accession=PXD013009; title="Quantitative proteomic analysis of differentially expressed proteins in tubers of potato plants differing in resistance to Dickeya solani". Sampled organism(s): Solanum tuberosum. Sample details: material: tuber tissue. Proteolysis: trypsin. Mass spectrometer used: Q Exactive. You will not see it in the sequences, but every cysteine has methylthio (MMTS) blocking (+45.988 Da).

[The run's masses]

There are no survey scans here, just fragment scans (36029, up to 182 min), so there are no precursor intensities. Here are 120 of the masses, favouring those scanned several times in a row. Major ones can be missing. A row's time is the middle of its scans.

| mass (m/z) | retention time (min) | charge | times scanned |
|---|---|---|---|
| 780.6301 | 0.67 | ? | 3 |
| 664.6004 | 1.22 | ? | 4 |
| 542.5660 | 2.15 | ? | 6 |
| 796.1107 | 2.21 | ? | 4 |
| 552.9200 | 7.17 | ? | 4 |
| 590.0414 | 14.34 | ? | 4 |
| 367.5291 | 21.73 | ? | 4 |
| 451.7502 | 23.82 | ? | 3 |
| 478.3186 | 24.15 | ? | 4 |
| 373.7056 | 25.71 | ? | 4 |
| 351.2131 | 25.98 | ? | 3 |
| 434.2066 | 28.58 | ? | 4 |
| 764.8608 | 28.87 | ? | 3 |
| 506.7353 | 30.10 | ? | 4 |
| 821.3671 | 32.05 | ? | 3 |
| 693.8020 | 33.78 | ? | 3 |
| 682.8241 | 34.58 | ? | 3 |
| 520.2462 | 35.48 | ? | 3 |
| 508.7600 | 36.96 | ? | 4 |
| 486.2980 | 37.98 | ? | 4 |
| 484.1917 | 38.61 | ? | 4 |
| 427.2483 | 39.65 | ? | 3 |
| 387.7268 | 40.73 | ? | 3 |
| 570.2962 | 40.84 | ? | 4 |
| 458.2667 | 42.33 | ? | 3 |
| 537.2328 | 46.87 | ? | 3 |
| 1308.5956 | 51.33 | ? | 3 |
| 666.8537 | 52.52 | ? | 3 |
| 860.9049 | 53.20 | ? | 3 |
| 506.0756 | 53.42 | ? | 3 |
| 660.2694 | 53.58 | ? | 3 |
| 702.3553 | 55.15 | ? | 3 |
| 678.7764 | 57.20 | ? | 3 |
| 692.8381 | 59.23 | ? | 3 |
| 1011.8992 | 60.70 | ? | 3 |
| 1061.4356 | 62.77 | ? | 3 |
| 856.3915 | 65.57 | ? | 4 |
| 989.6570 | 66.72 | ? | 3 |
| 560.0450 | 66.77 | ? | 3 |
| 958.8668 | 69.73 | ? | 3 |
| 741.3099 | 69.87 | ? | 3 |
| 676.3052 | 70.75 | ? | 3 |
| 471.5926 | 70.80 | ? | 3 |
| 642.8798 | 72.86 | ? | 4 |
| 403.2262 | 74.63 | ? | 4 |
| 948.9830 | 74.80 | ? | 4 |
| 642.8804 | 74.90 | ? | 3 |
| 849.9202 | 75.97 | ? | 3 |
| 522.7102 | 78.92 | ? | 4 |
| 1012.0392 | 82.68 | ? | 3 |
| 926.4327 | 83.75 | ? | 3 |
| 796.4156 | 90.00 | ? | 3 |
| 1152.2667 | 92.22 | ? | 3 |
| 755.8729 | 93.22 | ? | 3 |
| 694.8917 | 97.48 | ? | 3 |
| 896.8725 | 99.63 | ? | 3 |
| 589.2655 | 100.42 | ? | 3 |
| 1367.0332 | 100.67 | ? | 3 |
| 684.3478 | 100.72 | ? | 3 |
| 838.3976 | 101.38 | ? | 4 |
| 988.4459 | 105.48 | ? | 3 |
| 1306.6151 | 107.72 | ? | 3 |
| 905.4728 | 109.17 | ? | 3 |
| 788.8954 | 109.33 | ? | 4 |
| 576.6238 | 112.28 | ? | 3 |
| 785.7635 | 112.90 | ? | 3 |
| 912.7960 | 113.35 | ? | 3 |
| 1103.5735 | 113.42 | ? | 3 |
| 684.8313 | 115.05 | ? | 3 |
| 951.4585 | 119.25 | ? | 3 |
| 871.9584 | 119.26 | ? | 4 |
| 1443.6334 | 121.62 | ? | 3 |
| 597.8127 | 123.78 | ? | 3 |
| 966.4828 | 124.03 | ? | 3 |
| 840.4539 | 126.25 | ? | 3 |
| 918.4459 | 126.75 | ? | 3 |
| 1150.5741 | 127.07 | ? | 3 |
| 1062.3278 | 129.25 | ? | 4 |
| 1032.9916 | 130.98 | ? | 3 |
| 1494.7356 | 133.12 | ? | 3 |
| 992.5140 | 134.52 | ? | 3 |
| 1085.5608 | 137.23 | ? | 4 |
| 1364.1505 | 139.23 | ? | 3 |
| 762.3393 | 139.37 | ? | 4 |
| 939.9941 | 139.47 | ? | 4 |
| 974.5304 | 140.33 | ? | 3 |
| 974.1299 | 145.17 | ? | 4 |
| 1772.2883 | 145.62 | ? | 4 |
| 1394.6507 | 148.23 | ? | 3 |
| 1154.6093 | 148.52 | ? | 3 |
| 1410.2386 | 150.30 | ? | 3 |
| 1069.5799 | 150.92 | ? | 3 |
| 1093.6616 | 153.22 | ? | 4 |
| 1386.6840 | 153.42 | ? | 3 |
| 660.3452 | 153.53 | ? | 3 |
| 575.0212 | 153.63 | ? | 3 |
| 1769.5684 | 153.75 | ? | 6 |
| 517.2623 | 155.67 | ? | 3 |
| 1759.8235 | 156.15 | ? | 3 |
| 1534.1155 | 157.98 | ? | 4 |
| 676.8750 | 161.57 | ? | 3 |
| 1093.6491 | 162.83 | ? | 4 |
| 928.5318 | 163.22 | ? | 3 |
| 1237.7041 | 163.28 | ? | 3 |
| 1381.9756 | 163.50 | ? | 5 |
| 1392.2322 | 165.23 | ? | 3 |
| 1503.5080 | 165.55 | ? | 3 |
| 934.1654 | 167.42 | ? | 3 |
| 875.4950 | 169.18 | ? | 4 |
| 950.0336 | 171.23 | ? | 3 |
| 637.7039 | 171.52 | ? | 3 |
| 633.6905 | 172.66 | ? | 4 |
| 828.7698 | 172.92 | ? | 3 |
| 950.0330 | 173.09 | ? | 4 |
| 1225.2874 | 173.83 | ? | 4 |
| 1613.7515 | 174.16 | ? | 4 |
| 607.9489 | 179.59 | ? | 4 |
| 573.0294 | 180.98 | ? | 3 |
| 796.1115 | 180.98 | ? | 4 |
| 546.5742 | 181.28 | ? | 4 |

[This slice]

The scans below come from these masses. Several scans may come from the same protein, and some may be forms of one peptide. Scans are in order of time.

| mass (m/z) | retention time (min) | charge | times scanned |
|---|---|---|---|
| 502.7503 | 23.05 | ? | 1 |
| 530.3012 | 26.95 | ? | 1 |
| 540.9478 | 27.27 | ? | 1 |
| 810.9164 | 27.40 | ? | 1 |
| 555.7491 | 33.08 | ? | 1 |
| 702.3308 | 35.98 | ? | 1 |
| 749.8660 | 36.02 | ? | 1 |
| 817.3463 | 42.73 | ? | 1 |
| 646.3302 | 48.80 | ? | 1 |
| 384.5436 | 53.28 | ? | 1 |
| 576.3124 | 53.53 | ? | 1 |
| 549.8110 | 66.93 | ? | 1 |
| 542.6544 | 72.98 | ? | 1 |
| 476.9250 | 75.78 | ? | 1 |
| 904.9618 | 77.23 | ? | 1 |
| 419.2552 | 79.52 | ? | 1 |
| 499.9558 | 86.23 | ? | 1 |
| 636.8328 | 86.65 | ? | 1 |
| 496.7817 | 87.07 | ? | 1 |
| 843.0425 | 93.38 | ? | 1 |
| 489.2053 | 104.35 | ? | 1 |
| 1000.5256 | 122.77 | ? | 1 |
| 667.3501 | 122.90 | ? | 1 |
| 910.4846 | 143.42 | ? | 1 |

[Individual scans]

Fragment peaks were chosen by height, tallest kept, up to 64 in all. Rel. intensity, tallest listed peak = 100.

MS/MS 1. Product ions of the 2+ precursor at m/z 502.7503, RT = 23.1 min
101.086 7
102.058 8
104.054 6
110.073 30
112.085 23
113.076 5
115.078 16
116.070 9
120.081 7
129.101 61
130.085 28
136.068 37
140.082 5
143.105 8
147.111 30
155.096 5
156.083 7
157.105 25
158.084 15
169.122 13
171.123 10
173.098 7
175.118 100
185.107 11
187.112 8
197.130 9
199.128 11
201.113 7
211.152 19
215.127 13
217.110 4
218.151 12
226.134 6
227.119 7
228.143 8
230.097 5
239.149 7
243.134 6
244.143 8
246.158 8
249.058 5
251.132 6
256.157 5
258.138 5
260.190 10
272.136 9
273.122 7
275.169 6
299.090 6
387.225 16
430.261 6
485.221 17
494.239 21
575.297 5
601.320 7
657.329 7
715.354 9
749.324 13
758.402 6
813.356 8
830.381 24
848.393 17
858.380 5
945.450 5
Explained peaks:
175.118,y1 +R
749.324,y6
848.393,y7 +V
715.354,b6
830.381,b7 +D
272.136,y2-H2O
273.122,y2-NH3
239.149,b2-NH3
485.221,b4-NH3
813.356,b7-NH3
494.239,parent-NH3++
104.054,imm(M)
112.085,imm(R-NH3)
Potential peptides:
- RVMDVNDR 0.99
Protein: Formate--tetrahydrofolate ligase (LOC102587729, M1D576)

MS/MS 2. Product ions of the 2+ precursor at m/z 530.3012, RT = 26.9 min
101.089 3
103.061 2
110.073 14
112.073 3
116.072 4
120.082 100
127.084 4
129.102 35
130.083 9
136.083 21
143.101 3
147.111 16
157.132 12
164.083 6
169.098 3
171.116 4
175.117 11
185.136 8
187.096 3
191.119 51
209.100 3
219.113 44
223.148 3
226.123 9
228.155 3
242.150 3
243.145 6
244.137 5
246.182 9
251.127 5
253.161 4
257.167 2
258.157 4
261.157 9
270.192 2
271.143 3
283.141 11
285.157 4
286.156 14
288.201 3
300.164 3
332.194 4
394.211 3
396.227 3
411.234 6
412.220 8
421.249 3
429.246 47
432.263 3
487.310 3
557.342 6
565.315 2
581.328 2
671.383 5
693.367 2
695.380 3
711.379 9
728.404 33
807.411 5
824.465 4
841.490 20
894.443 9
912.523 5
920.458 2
Explained peaks:
147.111,y1 +K
261.157,y2 +N
429.246,y4 +PA
557.342,y5 +K
671.383,y6 +N
841.490,y8 +LG
421.249,y8++
912.523,y9 +A
219.113,b2 +FA
332.194,b3 +L
728.404,b7
129.102,y1-H2O
243.145,y2-H2O
411.234,y4-H2O
412.220,y4-NH3
824.465,y8-NH3
711.379,b7-NH3
191.119,a2
169.098,int PA
242.150,int ALG
283.141,int PAN
285.157,int LGN
120.082,imm(F)
Potential peptides:
- FALGNKPANK 0.99
Protein: inorganic diphosphatase (KY290_003029, A0ABQ7WRS4)

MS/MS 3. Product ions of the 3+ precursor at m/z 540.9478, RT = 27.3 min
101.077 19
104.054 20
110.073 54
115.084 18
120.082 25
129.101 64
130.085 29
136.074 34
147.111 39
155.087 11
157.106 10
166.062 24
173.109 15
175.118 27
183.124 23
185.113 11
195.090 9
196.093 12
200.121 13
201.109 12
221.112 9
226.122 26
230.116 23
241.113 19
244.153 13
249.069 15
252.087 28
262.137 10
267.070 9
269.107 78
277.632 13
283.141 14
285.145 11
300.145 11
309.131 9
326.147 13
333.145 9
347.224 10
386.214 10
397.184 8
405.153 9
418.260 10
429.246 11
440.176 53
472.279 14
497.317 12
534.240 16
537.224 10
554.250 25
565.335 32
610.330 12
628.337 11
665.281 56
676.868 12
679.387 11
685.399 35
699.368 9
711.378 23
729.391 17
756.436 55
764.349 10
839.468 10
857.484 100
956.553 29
Explained peaks:
147.111,y1 +K
262.137,y2 +D
472.279,y4 +PL
685.399,y6 +GR
756.436,y7 +A
857.484,y8 +T
429.246,y8++
956.553,y9 +V
676.868,y14++
269.107,b2 +MH
440.176,b5 +GGG
537.224,b6 +P
665.281,b7 +Q
333.145,b7++
764.349,b8 +V
129.101,y1-H2O
130.085,y1-NH3
839.468,y8-H2O
241.113,a2
195.090,int HG
230.116,int TAG
283.141,int GPQ
309.131,int HGGG
386.214,int TAGR
104.054,imm(M)
110.073,imm(H)
Potential peptides:
- MHGGGPQVTAGRPLDK 0.99
Protein: Formate--tetrahydrofolate ligase (LOC102587729, M1D576)

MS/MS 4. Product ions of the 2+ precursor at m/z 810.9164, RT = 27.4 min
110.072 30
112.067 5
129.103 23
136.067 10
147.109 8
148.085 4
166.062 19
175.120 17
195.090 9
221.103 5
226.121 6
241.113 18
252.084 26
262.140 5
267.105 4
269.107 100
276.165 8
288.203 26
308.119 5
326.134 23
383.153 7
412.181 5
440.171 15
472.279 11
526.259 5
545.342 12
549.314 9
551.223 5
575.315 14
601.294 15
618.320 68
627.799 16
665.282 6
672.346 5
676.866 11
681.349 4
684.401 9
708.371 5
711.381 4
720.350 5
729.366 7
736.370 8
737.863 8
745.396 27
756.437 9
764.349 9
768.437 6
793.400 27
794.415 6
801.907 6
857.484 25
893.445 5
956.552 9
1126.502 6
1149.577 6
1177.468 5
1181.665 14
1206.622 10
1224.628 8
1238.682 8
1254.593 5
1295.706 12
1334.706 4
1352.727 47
Same neutral mass as scan 3, at another charge and at about the same time. Shared peaks include that scan's b7, b8, y2, y4, y7, y8, y9 and y14++.
Explained peaks:
262.140,y2 +DK
472.279,y4 +PL
756.437,y7 +AGR
857.484,y8 +T
956.552,y9 +V
1181.665,y11 +PQ
1238.682,y12 +G
1295.706,y13 +G
1352.727,y14 +G
676.866,y14++
745.396,y15++ +H
269.107,b2 +MH
383.153,b4 +GG
440.171,b5 +G
665.282,b7 +PQ
764.349,b8 +V
737.863,b15++
129.103,y1-H2O
1334.706,y14-H2O
308.119,b3-H2O
241.113,a2
801.907,parent-H2O++
226.121,int PQ
110.072,imm(H)
Potential peptides:
- MHGGGPQVTAGRPLDK 0.99
Protein: Formate--tetrahydrofolate ligase (LOC102587729, M1D576)

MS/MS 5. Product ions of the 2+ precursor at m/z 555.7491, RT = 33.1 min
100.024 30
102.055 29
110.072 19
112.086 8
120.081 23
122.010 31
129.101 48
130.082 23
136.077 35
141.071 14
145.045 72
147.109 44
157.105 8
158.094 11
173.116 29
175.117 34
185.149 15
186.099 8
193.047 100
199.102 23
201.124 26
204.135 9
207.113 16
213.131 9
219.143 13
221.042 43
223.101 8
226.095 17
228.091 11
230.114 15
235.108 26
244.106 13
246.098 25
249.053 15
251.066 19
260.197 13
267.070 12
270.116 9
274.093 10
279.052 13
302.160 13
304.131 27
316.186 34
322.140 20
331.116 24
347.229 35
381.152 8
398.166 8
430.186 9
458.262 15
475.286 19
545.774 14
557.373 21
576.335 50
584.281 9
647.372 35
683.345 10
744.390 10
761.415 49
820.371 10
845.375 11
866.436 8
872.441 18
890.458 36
Explained peaks:
260.197,y2 +LK
347.229,y3 +S
475.286,y4 +Q
576.335,y5 +T
647.372,y6 +A
761.415,y7 +N
890.458,y8 +E
221.042,b2 +AC
129.101,y1-H2O
458.262,y4-NH3
744.390,y7-NH3
872.441,y8-H2O
193.047,a2
102.055,imm(E)
Potential peptides:
- ACENATQSLK 0.99
Protein: Formate--tetrahydrofolate ligase (LOC102587729, M1D576)

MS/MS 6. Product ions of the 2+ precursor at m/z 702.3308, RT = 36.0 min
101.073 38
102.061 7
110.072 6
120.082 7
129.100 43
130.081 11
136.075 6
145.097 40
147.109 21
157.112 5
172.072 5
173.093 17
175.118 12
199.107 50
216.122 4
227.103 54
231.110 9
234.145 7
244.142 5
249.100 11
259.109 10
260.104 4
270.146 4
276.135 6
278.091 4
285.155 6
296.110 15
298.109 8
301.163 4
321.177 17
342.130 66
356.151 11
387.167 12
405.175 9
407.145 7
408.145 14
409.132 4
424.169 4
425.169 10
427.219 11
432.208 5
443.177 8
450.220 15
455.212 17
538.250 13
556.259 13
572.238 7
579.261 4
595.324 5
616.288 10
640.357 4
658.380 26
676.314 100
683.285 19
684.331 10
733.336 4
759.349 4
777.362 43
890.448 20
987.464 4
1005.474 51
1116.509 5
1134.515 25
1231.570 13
Explained peaks:
234.145,y2 +SK
321.177,y3 +S
450.220,y4 +E
579.261,y5 +E
676.314,y6 +P
777.362,y7 +T
890.448,y8 +L
1005.474,y9 +D
1134.515,y10 +E
1231.570,y11 +P
616.288,y11++
173.093,b2 +TA
270.146,b3 +P
432.208,y4-H2O
759.349,y7-H2O
987.464,y9-H2O
1116.509,y10-H2O
145.097,a2
342.130,int PED
427.219,int DLTP
443.177,int PEES
455.212,int PEDL
556.259,int PEDLT
Potential peptides:
- TAPEDLTPEESSK 0.99
Protein: Formate--tetrahydrofolate ligase (LOC102587729, M1D576)

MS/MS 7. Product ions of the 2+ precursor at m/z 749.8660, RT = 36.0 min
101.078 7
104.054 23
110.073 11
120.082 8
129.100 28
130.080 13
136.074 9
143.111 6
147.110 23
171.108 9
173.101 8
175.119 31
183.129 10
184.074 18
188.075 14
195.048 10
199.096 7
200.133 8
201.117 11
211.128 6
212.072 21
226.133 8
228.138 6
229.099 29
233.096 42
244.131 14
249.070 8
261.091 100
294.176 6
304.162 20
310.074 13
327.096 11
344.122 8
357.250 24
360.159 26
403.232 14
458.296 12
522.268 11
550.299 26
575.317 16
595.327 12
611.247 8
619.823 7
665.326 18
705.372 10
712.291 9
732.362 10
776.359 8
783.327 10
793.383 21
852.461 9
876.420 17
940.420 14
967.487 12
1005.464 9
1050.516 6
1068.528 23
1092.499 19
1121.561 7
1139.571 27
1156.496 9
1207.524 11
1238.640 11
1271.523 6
Explained peaks:
147.110,y1 +K
357.250,y3 +PI
458.296,y4 +T
852.461,y7 +EQH
967.487,y8 +D
1068.528,y9 +T
1139.571,y10 +A
1238.640,y11 +V
619.823,y11++
261.091,b2 +ME
360.159,b3 +V
1050.516,y9-H2O
1121.561,y10-H2O
233.096,a2
104.054,imm(M)
110.073,imm(H)
Potential peptides:
- MEVATDEQHTPIK 0.99
Protein: inorganic diphosphatase (KY290_003029, A0ABQ7WRS4)
Probably mixed in: NNDSEM(ox)QDFVER, charge 2, m/z 750.31; its peaks: y1 175.119, y2 304.162, b3 344.122, y3 403.232, y4 550.299, y5 665.326, y6 793.383, y7 940.420, y9 1156.496, y10 1271.523

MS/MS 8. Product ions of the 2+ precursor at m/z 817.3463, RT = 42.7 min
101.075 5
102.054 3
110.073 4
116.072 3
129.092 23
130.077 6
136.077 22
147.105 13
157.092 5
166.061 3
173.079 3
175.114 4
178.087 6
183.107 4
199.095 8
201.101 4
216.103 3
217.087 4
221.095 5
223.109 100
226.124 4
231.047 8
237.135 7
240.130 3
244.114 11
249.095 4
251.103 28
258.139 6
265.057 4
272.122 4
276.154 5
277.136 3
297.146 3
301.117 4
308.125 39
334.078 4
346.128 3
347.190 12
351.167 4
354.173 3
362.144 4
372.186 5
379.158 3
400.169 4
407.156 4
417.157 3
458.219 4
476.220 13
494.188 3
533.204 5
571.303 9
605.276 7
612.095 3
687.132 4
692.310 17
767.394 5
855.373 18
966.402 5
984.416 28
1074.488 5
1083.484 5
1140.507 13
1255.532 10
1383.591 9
Explained peaks:
276.154,y2 +EK
347.190,y3 +A
605.276,y5 +EE
692.310,y6 +S
855.373,y7 +Y
984.416,y8 +E
1083.484,y9 +V
1140.507,y10 +G
1255.532,y11 +D
1383.591,y13 +GA
251.103,b2 +SY
308.125,b3 +G
379.158,b4 +A
494.188,b5 +D
966.402,y8-H2O
533.204,b6-H2O
223.109,a2
351.167,a4
272.122,int DGV
301.117,int GADG
407.156,int YGAD
102.054,imm(E)
136.077,imm(Y)
Potential peptides:
- SYGADGVEYSEEAEK 0.99
Protein: Formate--tetrahydrofolate ligase (LOC102587729, M1D576)

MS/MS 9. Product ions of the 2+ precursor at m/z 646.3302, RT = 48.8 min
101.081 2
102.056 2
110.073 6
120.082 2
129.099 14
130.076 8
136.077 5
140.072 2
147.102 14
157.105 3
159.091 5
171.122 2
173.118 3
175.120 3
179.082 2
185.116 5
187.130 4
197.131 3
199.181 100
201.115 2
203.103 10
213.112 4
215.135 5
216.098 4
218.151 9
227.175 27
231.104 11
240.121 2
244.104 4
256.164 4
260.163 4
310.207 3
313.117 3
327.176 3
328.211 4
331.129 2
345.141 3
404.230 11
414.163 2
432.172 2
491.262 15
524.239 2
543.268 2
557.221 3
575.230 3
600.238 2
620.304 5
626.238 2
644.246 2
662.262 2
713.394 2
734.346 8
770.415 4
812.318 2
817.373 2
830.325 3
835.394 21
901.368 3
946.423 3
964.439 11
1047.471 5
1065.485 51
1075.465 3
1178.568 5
Explained peaks:
218.151,y2 +AK
404.230,y3 +W
491.262,y4 +S
620.304,y5 +E
734.346,y6 +N
835.394,y7 +T
964.439,y8 +E
1065.485,y9 +T
1178.568,y10 +I
227.175,b2 +II
946.423,y8-H2O
1047.471,y9-H2O
524.239,y9-H2O++
199.181,a2
216.098,int TN
345.141,int ETN
432.172,int TNES
102.056,imm(E)
159.091,imm(W)
Potential peptides:
- IITETNESWAK 0.99
Protein: inorganic diphosphatase (KY290_003029, A0ABQ7WRS4)

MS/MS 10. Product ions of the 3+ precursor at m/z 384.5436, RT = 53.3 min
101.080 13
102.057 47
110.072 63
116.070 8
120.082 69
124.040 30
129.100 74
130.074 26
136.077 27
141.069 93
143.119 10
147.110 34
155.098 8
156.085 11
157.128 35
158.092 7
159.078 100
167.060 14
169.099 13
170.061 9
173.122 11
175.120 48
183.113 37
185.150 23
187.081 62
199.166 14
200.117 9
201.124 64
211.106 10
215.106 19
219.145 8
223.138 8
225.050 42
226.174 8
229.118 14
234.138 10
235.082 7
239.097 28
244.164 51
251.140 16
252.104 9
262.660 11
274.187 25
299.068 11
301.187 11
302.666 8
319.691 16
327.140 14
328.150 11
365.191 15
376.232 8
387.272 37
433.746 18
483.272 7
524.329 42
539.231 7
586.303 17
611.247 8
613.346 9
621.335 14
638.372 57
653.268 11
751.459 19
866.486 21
Explained peaks:
175.120,y1 +R
274.187,y2 +V
387.272,y3 +L
524.329,y4 +H
638.372,y5 +N
319.691,y5++
751.459,y6 +I
376.232,y6++
866.486,y7 +D
433.746,y7++
158.092,y1-NH3
159.078,a2
365.191,int INH
110.072,imm(H)
Potential peptides:
- GEVDINHLVR 0.99
Protein: Enoyl reductase (ER) domain-containing protein (KY290_025892, A0ABQ7UUV7)

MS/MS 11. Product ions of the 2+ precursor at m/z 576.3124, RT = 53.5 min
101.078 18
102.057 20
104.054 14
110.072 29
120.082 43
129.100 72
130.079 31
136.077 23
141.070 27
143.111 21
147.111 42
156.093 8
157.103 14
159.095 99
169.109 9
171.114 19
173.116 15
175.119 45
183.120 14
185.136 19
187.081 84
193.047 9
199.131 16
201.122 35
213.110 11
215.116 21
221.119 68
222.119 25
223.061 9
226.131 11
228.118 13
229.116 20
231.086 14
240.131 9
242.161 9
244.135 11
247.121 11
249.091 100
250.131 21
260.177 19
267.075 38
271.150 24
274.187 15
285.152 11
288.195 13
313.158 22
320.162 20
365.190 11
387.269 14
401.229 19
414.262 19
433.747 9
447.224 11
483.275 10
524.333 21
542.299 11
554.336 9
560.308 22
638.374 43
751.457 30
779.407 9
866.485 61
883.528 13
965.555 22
The same neutral mass as scan 10, at another charge and at about the same time. Shared peaks include scan 10's y1, y2, y3, y4, y5, y6, y7 and y7++.
Explained peaks:
175.119,y1 +R
274.187,y2 +V
387.269,y3 +L
524.333,y4 +H
638.374,y5 +N
751.457,y6 +I
866.485,y7 +D
433.747,y7++
965.555,y8 +V
483.275,y8++
110.072,imm(H)
Potential peptides:
- GEVDINHLVR 0.99
Protein: Enoyl reductase (ER) domain-containing protein (KY290_025892, A0ABQ7UUV7)

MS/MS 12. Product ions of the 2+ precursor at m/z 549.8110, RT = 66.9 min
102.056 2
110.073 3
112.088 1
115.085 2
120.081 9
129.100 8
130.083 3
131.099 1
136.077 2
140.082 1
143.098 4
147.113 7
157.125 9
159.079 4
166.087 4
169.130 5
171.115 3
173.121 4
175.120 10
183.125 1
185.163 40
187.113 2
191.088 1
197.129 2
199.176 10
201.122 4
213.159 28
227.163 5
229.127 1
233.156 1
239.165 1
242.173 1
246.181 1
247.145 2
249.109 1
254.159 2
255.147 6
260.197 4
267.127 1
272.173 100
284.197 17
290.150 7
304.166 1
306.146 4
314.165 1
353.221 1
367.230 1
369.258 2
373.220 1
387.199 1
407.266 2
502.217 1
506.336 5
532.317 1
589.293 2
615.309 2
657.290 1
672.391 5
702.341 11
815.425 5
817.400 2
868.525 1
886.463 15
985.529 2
Explained peaks:
175.120,y1 +R
272.173,y2 +P
387.199,y3 +D
502.217,y4 +D
615.309,y5 +L
702.341,y6 +S
815.425,y7 +I
886.463,y8 +A
985.529,y9 +V
213.159,b2 +IV
284.197,b3 +A
254.159,y2-H2O
255.147,y2-NH3
185.163,a2
201.122,int IS
112.088,imm(R-NH3)
Potential peptides:
- IVAISLDDPR 0.99
Protein: inorganic diphosphatase (KY290_003029, A0ABQ7WRS4)

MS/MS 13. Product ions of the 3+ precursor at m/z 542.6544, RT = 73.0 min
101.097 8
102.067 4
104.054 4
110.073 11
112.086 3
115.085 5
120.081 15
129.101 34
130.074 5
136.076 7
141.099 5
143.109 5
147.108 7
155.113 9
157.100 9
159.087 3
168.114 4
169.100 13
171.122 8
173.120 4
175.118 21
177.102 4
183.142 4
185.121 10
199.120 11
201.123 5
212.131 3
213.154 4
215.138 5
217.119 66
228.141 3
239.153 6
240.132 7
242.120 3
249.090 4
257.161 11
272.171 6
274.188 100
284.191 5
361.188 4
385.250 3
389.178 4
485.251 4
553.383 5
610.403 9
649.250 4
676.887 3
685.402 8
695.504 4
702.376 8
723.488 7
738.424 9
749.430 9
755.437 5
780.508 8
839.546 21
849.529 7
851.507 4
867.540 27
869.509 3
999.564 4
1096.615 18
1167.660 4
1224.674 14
Explained peaks:
175.118,y1 +R
274.188,y2 +V
685.402,y12++
749.430,y14++ +GA
257.161,b3 +KGA
676.887,b13++
738.424,y6-NH3
851.507,y7-NH3
168.114,b2-H2O
169.100,b2-NH3
239.153,b3-H2O
240.132,b3-NH3
120.081,b3-H2O++
112.086,imm(R-NH3)
Potential peptides:
- KGAPSGFILPIRDVR 0.90
Protein: Formate--tetrahydrofolate ligase (LOC102587729, M1D576)

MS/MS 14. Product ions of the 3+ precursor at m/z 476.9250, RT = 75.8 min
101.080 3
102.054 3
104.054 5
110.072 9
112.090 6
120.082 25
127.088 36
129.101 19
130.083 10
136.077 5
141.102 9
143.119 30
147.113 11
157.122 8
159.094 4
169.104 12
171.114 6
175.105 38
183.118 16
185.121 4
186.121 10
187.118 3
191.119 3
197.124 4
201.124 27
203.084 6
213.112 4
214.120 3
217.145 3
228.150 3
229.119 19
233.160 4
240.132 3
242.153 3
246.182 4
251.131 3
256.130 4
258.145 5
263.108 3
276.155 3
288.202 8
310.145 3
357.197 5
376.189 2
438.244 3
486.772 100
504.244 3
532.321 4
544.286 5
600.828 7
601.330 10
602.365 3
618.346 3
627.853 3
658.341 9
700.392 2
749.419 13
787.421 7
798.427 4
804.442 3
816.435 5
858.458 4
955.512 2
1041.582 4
Explained peaks:
618.346,y4
804.442,y6 +SV
438.244,y7++ +A
486.772,y8++ +P
544.286,y9++ +D
600.828,y10++ +I
658.341,y11++ +D
229.119,b2 +LD
700.392,y5-NH3
787.421,y6-NH3
858.458,y7-NH3
955.512,y8-NH3
201.124,a2
256.130,int PAS
258.145,int ASV
159.094,imm(W)
601.330,y10++ M+1
Potential peptides:
- LDIDPASVTWRR 0.99
Protein: Formate--tetrahydrofolate ligase (LOC102587729, M1D576)

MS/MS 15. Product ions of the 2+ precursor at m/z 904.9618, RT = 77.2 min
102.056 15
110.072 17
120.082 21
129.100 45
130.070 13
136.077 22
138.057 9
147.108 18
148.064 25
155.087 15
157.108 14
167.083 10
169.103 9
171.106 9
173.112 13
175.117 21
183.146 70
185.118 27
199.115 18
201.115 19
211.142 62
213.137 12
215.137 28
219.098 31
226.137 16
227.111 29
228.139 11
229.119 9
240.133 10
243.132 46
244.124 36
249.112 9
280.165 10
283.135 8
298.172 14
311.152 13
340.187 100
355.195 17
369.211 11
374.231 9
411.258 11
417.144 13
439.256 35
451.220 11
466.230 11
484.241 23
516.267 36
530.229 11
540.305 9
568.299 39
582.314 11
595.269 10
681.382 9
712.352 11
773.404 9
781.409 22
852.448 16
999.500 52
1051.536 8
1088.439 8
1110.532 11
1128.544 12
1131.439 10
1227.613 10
Explained peaks:
219.098,y2 +AE
516.267,y5 +PSI
773.404,y7 +KE
999.500,y9 +PE
1128.544,y10 +E
1227.613,y11 +V
243.132,b2 +LE
340.187,b3 +P
582.314,b5 +LE
681.382,b6 +V
1110.532,y10-H2O
215.137,a2
355.195,int PEK
369.211,int PSIA
439.256,int PLEV
484.241,int EPEK
568.299,int PLEVE
102.056,imm(E)
Potential peptides:
- LEPLEVEPEKEPSIAE 0.99
Protein: Sigma 54 modulation/S30EA ribosomal protein C-terminal domain-containing protein (KY290_030526, A0ABQ7UP61)

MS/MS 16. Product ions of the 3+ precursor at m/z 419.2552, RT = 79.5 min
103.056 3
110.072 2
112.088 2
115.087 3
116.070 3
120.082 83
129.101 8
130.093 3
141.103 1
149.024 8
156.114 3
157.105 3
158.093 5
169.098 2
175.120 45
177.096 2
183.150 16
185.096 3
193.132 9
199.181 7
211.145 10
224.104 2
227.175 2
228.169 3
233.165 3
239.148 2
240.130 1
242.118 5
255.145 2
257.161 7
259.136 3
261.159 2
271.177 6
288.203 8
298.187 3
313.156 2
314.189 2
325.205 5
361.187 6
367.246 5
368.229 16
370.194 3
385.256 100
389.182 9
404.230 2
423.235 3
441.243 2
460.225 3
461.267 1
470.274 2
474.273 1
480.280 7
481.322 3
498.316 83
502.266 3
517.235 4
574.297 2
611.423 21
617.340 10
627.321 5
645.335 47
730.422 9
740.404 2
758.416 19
Explained peaks:
175.120,y1 +R
288.203,y2 +I
385.256,y3 +P
193.132,y3++
611.423,y5 +IL
257.161,b3 +KGA
441.243,b5 +PS
645.335,b7 +GF
758.416,b8 +I
158.093,y1-NH3
271.177,y2-NH3
367.246,y3-H2O
368.229,y3-NH3
169.098,b2-NH3
239.148,b3-H2O
240.130,b3-NH3
423.235,b5-H2O
627.321,b7-H2O
740.404,b8-H2O
617.340,a7
730.422,a8
183.150,int LP-CO
199.181,int IL-CO
211.145,int LP
227.175,int IL
233.165,int FI-CO
261.159,int FI
389.182,int PSGF
502.266,int PSGFI
112.088,imm(R-NH3)
120.082,imm(F)
Potential peptides:
- KGAPSGFILPIR 0.99
Protein: Formate--tetrahydrofolate ligase (LOC102587729, M1D576)

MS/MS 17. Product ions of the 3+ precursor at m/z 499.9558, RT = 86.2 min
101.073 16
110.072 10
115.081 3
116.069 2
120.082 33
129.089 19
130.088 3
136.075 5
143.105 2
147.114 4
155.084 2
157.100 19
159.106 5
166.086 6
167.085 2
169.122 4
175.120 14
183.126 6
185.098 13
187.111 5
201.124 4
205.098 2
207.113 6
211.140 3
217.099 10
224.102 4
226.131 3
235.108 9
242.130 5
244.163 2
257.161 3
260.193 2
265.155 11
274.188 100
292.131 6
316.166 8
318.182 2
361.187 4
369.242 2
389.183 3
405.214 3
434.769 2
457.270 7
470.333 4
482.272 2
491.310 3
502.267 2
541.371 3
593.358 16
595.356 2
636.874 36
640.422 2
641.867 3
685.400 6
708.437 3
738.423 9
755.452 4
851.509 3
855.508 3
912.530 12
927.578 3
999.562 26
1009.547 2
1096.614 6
Compared with scan 13, this peptide measures about 128.10 Da lighter. Shared peaks include scan 13's y1, y2 and y12++.
Explained peaks:
175.120,y1 +R
274.188,y2 +V
755.452,y6
434.769,y7++ +L
491.310,y8++ +I
593.358,y10++ +GF
636.874,y11++ +S
685.400,y12++ +P
457.270,y12+++
257.161,y2-NH3
738.423,y6-NH3
851.509,y7-NH3
101.073,a2
205.098,int GF
292.131,int SGF
318.182,int GFI
389.183,int PSGF
405.214,int SGFI
482.272,int PIRD
502.267,int PSGFI
120.082,imm(F)
Potential peptides:
- GAPSGFILPIRDVR 0.99
Protein: Formate--tetrahydrofolate ligase (LOC102587729, M1D576)

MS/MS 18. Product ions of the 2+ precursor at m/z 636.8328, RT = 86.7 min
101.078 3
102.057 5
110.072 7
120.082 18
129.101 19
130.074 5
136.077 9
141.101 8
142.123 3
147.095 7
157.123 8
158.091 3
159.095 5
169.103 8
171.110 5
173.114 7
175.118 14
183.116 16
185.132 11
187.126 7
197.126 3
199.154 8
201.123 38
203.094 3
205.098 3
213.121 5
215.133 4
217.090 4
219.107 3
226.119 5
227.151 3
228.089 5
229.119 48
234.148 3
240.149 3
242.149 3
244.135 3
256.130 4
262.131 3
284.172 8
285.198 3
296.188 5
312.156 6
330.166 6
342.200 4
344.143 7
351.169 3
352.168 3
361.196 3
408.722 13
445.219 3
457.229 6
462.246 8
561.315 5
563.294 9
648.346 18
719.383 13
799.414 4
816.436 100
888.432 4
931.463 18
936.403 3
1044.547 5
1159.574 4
Compared with scan 14, the neutral mass is about 156.10 Da lighter. Recurring here: scan 14's b2. Shifted by that mass, divided by the ion's charge: that scan's y4 to 462.246 (y3 here), y6 to 648.346 (y5 here), y8++ to 408.722 (y7++ here).
Explained peaks:
175.118,y1 +R
361.196,y2 +W
462.246,y3 +T
561.315,y4 +V
648.346,y5 +S
719.383,y6 +A
816.436,y7 +P
408.722,y7++
931.463,y8 +D
1044.547,y9 +I
1159.574,y10 +D
229.119,b2 +LD
342.200,b3 +I
457.229,b4 +D
158.091,y1-NH3
445.219,y3-NH3
799.414,y7-NH3
201.123,a2
256.130,int PAS
344.143,int DID
Potential peptides:
- LDIDPASVTWR 0.99
Protein: Formate--tetrahydrofolate ligase (LOC102587729, M1D576)

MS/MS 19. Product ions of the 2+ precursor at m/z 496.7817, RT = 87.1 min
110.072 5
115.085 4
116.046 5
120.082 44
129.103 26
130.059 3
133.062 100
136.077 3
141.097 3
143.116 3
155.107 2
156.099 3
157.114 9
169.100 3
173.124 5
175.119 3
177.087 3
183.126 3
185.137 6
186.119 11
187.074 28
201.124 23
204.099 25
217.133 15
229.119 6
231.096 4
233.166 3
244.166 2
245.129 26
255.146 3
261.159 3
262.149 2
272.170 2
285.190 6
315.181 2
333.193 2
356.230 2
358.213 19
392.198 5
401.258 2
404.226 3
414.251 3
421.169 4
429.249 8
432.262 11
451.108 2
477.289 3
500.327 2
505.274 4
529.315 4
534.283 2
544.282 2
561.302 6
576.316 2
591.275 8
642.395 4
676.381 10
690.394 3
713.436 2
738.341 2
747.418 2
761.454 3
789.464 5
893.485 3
Explained peaks:
133.062,y1 +N
690.394,b6
747.418,b7 +G
229.119,y2-NH3
358.213,int PFI
120.082,imm(F)
Potential peptides:
- KPFIFGGLN 0.35
Protein: Peroxidase (KY290_019124, A0ABQ7VGF1), if the peptide is right

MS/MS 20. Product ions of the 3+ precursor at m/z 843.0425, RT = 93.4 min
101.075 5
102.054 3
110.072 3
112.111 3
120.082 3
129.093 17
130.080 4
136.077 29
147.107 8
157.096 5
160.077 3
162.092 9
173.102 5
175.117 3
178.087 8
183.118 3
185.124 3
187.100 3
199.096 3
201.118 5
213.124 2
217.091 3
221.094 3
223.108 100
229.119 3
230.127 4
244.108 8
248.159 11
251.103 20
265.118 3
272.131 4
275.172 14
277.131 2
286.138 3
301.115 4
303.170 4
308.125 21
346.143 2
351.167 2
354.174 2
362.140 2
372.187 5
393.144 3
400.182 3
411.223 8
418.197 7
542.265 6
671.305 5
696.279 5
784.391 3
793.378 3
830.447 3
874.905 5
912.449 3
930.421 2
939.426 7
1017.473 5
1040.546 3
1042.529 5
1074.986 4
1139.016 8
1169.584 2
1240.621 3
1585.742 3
Relative to scan 8, this peptide measures about 893.43 Da heavier. Shared peaks include scan 8's b2 and b3. Moved by the same mass: that scan's y2 to 1169.584 (y9 here), y3 to 1240.621 (y10 here), y6 to 1585.742 (y13 here).
Explained peaks:
248.159,y2 +TK
411.223,y3 +Y
542.265,y4 +M
671.305,y5 +E
784.391,y6 +I
912.449,y7 +Q
1040.546,y8 +K
1169.584,y9 +E
1240.621,y10 +A
1585.742,y13 +SEE
793.378,y13++
874.905,y14++ +Y
939.426,y15++ +E
1017.473,y17++ +GV
1074.986,y18++ +D
1139.016,y20++ +GA
251.103,b2 +SY
308.125,b3 +G
930.421,y15-H2O++
223.108,a2
157.096,int GV
221.094,int YG
229.119,int VE
265.118,int YT
286.138,int GVE
301.115,int GADG
102.054,imm(E)
136.077,imm(Y)
Potential peptides:
- SYGADGVEYSEEAEKQIEMYTK 0.99
Protein: Formate--tetrahydrofolate ligase (LOC102587729, M1D576)

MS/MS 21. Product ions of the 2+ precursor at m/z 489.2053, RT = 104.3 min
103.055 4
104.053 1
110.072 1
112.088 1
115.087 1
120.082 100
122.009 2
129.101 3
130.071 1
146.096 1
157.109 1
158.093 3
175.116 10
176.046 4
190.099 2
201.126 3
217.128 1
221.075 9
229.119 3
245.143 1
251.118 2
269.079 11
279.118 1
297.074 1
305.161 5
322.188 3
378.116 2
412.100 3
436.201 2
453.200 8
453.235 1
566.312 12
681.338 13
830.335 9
Explained peaks:
175.116,y1 +R
322.188,y2 +F
453.235,y3 +M
566.312,y4 +I
681.338,y5 +D
830.335,y6 +C
297.074,b2 +FC
412.100,b3 +D
157.109,y1-H2O
158.093,y1-NH3
305.161,y2-NH3
436.201,y3-NH3
269.079,a2
201.126,int DI-CO
229.119,int DI
279.118,int MF
378.116,int CDI
104.053,imm(M)
112.088,imm(R-NH3)
120.082,imm(F)
Potential peptides:
- FCDIMFR 0.99
Protein: Formate--tetrahydrofolate ligase (LOC102587729, M1D576)

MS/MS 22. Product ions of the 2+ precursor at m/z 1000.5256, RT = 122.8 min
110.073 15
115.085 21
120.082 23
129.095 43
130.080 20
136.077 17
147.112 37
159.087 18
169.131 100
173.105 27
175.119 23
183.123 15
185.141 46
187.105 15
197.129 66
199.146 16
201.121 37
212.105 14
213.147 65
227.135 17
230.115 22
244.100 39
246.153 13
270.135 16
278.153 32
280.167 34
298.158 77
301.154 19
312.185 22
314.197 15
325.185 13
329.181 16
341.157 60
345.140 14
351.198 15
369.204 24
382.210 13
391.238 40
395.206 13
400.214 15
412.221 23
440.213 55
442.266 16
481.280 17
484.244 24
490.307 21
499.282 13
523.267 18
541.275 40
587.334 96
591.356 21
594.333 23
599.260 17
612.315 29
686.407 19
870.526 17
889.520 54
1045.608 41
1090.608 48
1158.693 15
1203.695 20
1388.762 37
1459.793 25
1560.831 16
Explained peaks:
147.112,y1 +K
278.153,y2 +M
391.238,y3 +L
490.307,y4 +V
591.356,y5 +T
889.520,y9
1045.608,y11 +GV
1158.693,y12 +L
1388.762,y14 +DD
1459.793,y15 +A
1560.831,y16 +T
440.213,b5
412.221,a5
484.244,int PVTAD
Potential peptides:
- AGDPVTADDLGVGGALTVLMK 0.99
Protein: Formate--tetrahydrofolate ligase (LOC102587729, M1D576)

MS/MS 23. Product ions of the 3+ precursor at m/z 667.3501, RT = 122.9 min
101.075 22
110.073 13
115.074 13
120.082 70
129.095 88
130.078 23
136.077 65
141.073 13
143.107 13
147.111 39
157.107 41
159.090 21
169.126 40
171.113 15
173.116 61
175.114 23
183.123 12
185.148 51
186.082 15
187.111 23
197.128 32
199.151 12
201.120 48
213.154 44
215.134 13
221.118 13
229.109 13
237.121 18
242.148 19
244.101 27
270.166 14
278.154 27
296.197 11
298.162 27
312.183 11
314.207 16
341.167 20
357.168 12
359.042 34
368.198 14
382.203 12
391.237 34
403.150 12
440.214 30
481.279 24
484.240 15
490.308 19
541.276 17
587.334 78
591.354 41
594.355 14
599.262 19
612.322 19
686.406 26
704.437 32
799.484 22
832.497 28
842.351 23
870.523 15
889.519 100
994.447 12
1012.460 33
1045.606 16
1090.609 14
Same neutral mass as scan 22, in a different charge state and at about the same time. Recurring here: scan 22's b5, y1, y2, y3, y4, y5, y9 and y11.
Explained peaks:
147.111,y1 +K
278.154,y2 +M
391.237,y3 +L
490.308,y4 +V
591.354,y5 +T
704.437,y6 +L
832.497,y8 +GA
889.519,y9 +G
1045.606,y11 +GV
440.214,b5
842.351,b9
1012.460,b11 +LG
994.447,b11-H2O
242.148,int GAL
296.197,int LTV-H2O
314.207,int LTV
484.240,int PVTAD
Potential peptides:
- AGDPVTADDLGVGGALTVLMK 0.99
Protein: Formate--tetrahydrofolate ligase (LOC102587729, M1D576)

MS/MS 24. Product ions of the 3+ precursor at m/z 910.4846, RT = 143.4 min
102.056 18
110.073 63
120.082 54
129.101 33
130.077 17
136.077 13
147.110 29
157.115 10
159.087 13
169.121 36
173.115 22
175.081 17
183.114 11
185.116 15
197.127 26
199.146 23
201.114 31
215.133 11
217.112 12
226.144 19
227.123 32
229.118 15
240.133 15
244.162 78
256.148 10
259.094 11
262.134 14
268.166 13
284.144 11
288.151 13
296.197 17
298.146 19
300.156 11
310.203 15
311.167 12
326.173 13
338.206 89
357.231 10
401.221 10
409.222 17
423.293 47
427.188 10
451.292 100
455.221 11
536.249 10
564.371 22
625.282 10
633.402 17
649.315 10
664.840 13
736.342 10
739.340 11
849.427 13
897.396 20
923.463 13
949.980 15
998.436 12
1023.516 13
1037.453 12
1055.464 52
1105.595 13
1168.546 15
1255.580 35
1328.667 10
Explained peaks:
147.110,y1 +K
244.162,y2 +P
736.342,b6
849.427,b7 +I
949.980,b17++
1023.516,b18++ +F
129.101,y1-H2O
183.114,b2-H2O
326.173,int DIP
102.056,imm(E)
110.073,imm(H)
120.082,imm(F)
Potential peptides:
- ISPWHDIPLHLGDGVFNFVVEIPK 0.90
Protein: inorganic diphosphatase (KY290_003029, A0ABQ7WRS4)

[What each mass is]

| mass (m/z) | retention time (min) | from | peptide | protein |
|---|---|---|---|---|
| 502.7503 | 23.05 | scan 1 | RVMDVNDR | Formate--tetrahydrofolate ligase (M1D576) |
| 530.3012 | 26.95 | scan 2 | FALGNKPANK | inorganic diphosphatase (A0ABQ7WRS4) |
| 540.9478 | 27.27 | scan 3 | MHGGGPQVTAGRPLDK | Formate--tetrahydrofolate ligase (M1D576) |
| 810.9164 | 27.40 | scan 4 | MHGGGPQVTAGRPLDK | Formate--tetrahydrofolate ligase (M1D576) |
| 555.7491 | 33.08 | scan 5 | ACENATQSLK | Formate--tetrahydrofolate ligase (M1D576) |
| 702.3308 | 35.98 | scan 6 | TAPEDLTPEESSK | Formate--tetrahydrofolate ligase (M1D576) |
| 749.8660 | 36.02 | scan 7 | MEVATDEQHTPIK | inorganic diphosphatase (A0ABQ7WRS4) |
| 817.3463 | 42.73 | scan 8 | SYGADGVEYSEEAEK | Formate--tetrahydrofolate ligase (M1D576) |
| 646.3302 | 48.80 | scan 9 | IITETNESWAK | inorganic diphosphatase (A0ABQ7WRS4) |
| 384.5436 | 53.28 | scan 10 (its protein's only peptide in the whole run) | GEVDINHLVR | Enoyl reductase (ER) domain-containing protein (A0ABQ7UUV7) (rests on one peptide) |
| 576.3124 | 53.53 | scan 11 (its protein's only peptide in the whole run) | GEVDINHLVR | Enoyl reductase (ER) domain-containing protein (A0ABQ7UUV7) (rests on one peptide) |
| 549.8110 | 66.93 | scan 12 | IVAISLDDPR | inorganic diphosphatase (A0ABQ7WRS4) |
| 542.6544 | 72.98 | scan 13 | KGAPSGFILPIRDVR | Formate--tetrahydrofolate ligase (M1D576) |
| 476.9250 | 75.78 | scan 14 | LDIDPASVTWRR | Formate--tetrahydrofolate ligase (M1D576) |
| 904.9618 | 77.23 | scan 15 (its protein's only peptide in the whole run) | LEPLEVEPEKEPSIAE | Sigma 54 modulation/S30EA ribosomal protein C-terminal domain-containing protein (A0ABQ7UP61) (rests on one peptide) |
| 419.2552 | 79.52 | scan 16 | KGAPSGFILPIR | Formate--tetrahydrofolate ligase (M1D576) |
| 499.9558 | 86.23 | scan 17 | GAPSGFILPIRDVR | Formate--tetrahydrofolate ligase (M1D576) |
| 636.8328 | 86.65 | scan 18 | LDIDPASVTWR | Formate--tetrahydrofolate ligase (M1D576) |
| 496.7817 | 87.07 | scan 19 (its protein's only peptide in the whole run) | KPFIFGGLN (only a guess) | Peroxidase (A0ABQ7VGF1), if the peptide is right (rests on one peptide) |
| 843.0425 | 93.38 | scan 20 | SYGADGVEYSEEAEKQIEMYTK | Formate--tetrahydrofolate ligase (M1D576) |
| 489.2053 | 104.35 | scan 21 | FCDIMFR | Formate--tetrahydrofolate ligase (M1D576) |
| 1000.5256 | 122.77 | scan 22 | AGDPVTADDLGVGGALTVLMK | Formate--tetrahydrofolate ligase (M1D576) |
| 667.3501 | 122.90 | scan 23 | AGDPVTADDLGVGGALTVLMK | Formate--tetrahydrofolate ligase (M1D576) |
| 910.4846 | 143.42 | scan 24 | ISPWHDIPLHLGDGVFNFVVEIPK | inorganic diphosphatase (A0ABQ7WRS4) |

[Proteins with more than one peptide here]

- Scans 1, 3, 4, 5, 6, 8, 13, 14, 16, 17, 18, 20, 21, 22 and 23: 13 peptides of Formate--tetrahydrofolate ligase (LOC102587729, M1D576). These scans cover residues 188-194, 204-216, 220-238, 295-315, 405-420, 504-513, 532-553 and 577-591 of its 634 residues.
- Scans 2, 7, 9, 12 and 24: 5 peptides of inorganic diphosphatase (KY290_003029, A0ABQ7WRS4). These scans cover residues 80-103, 109-121, 203-212, 251-260 and 266-276 of its 290 residues.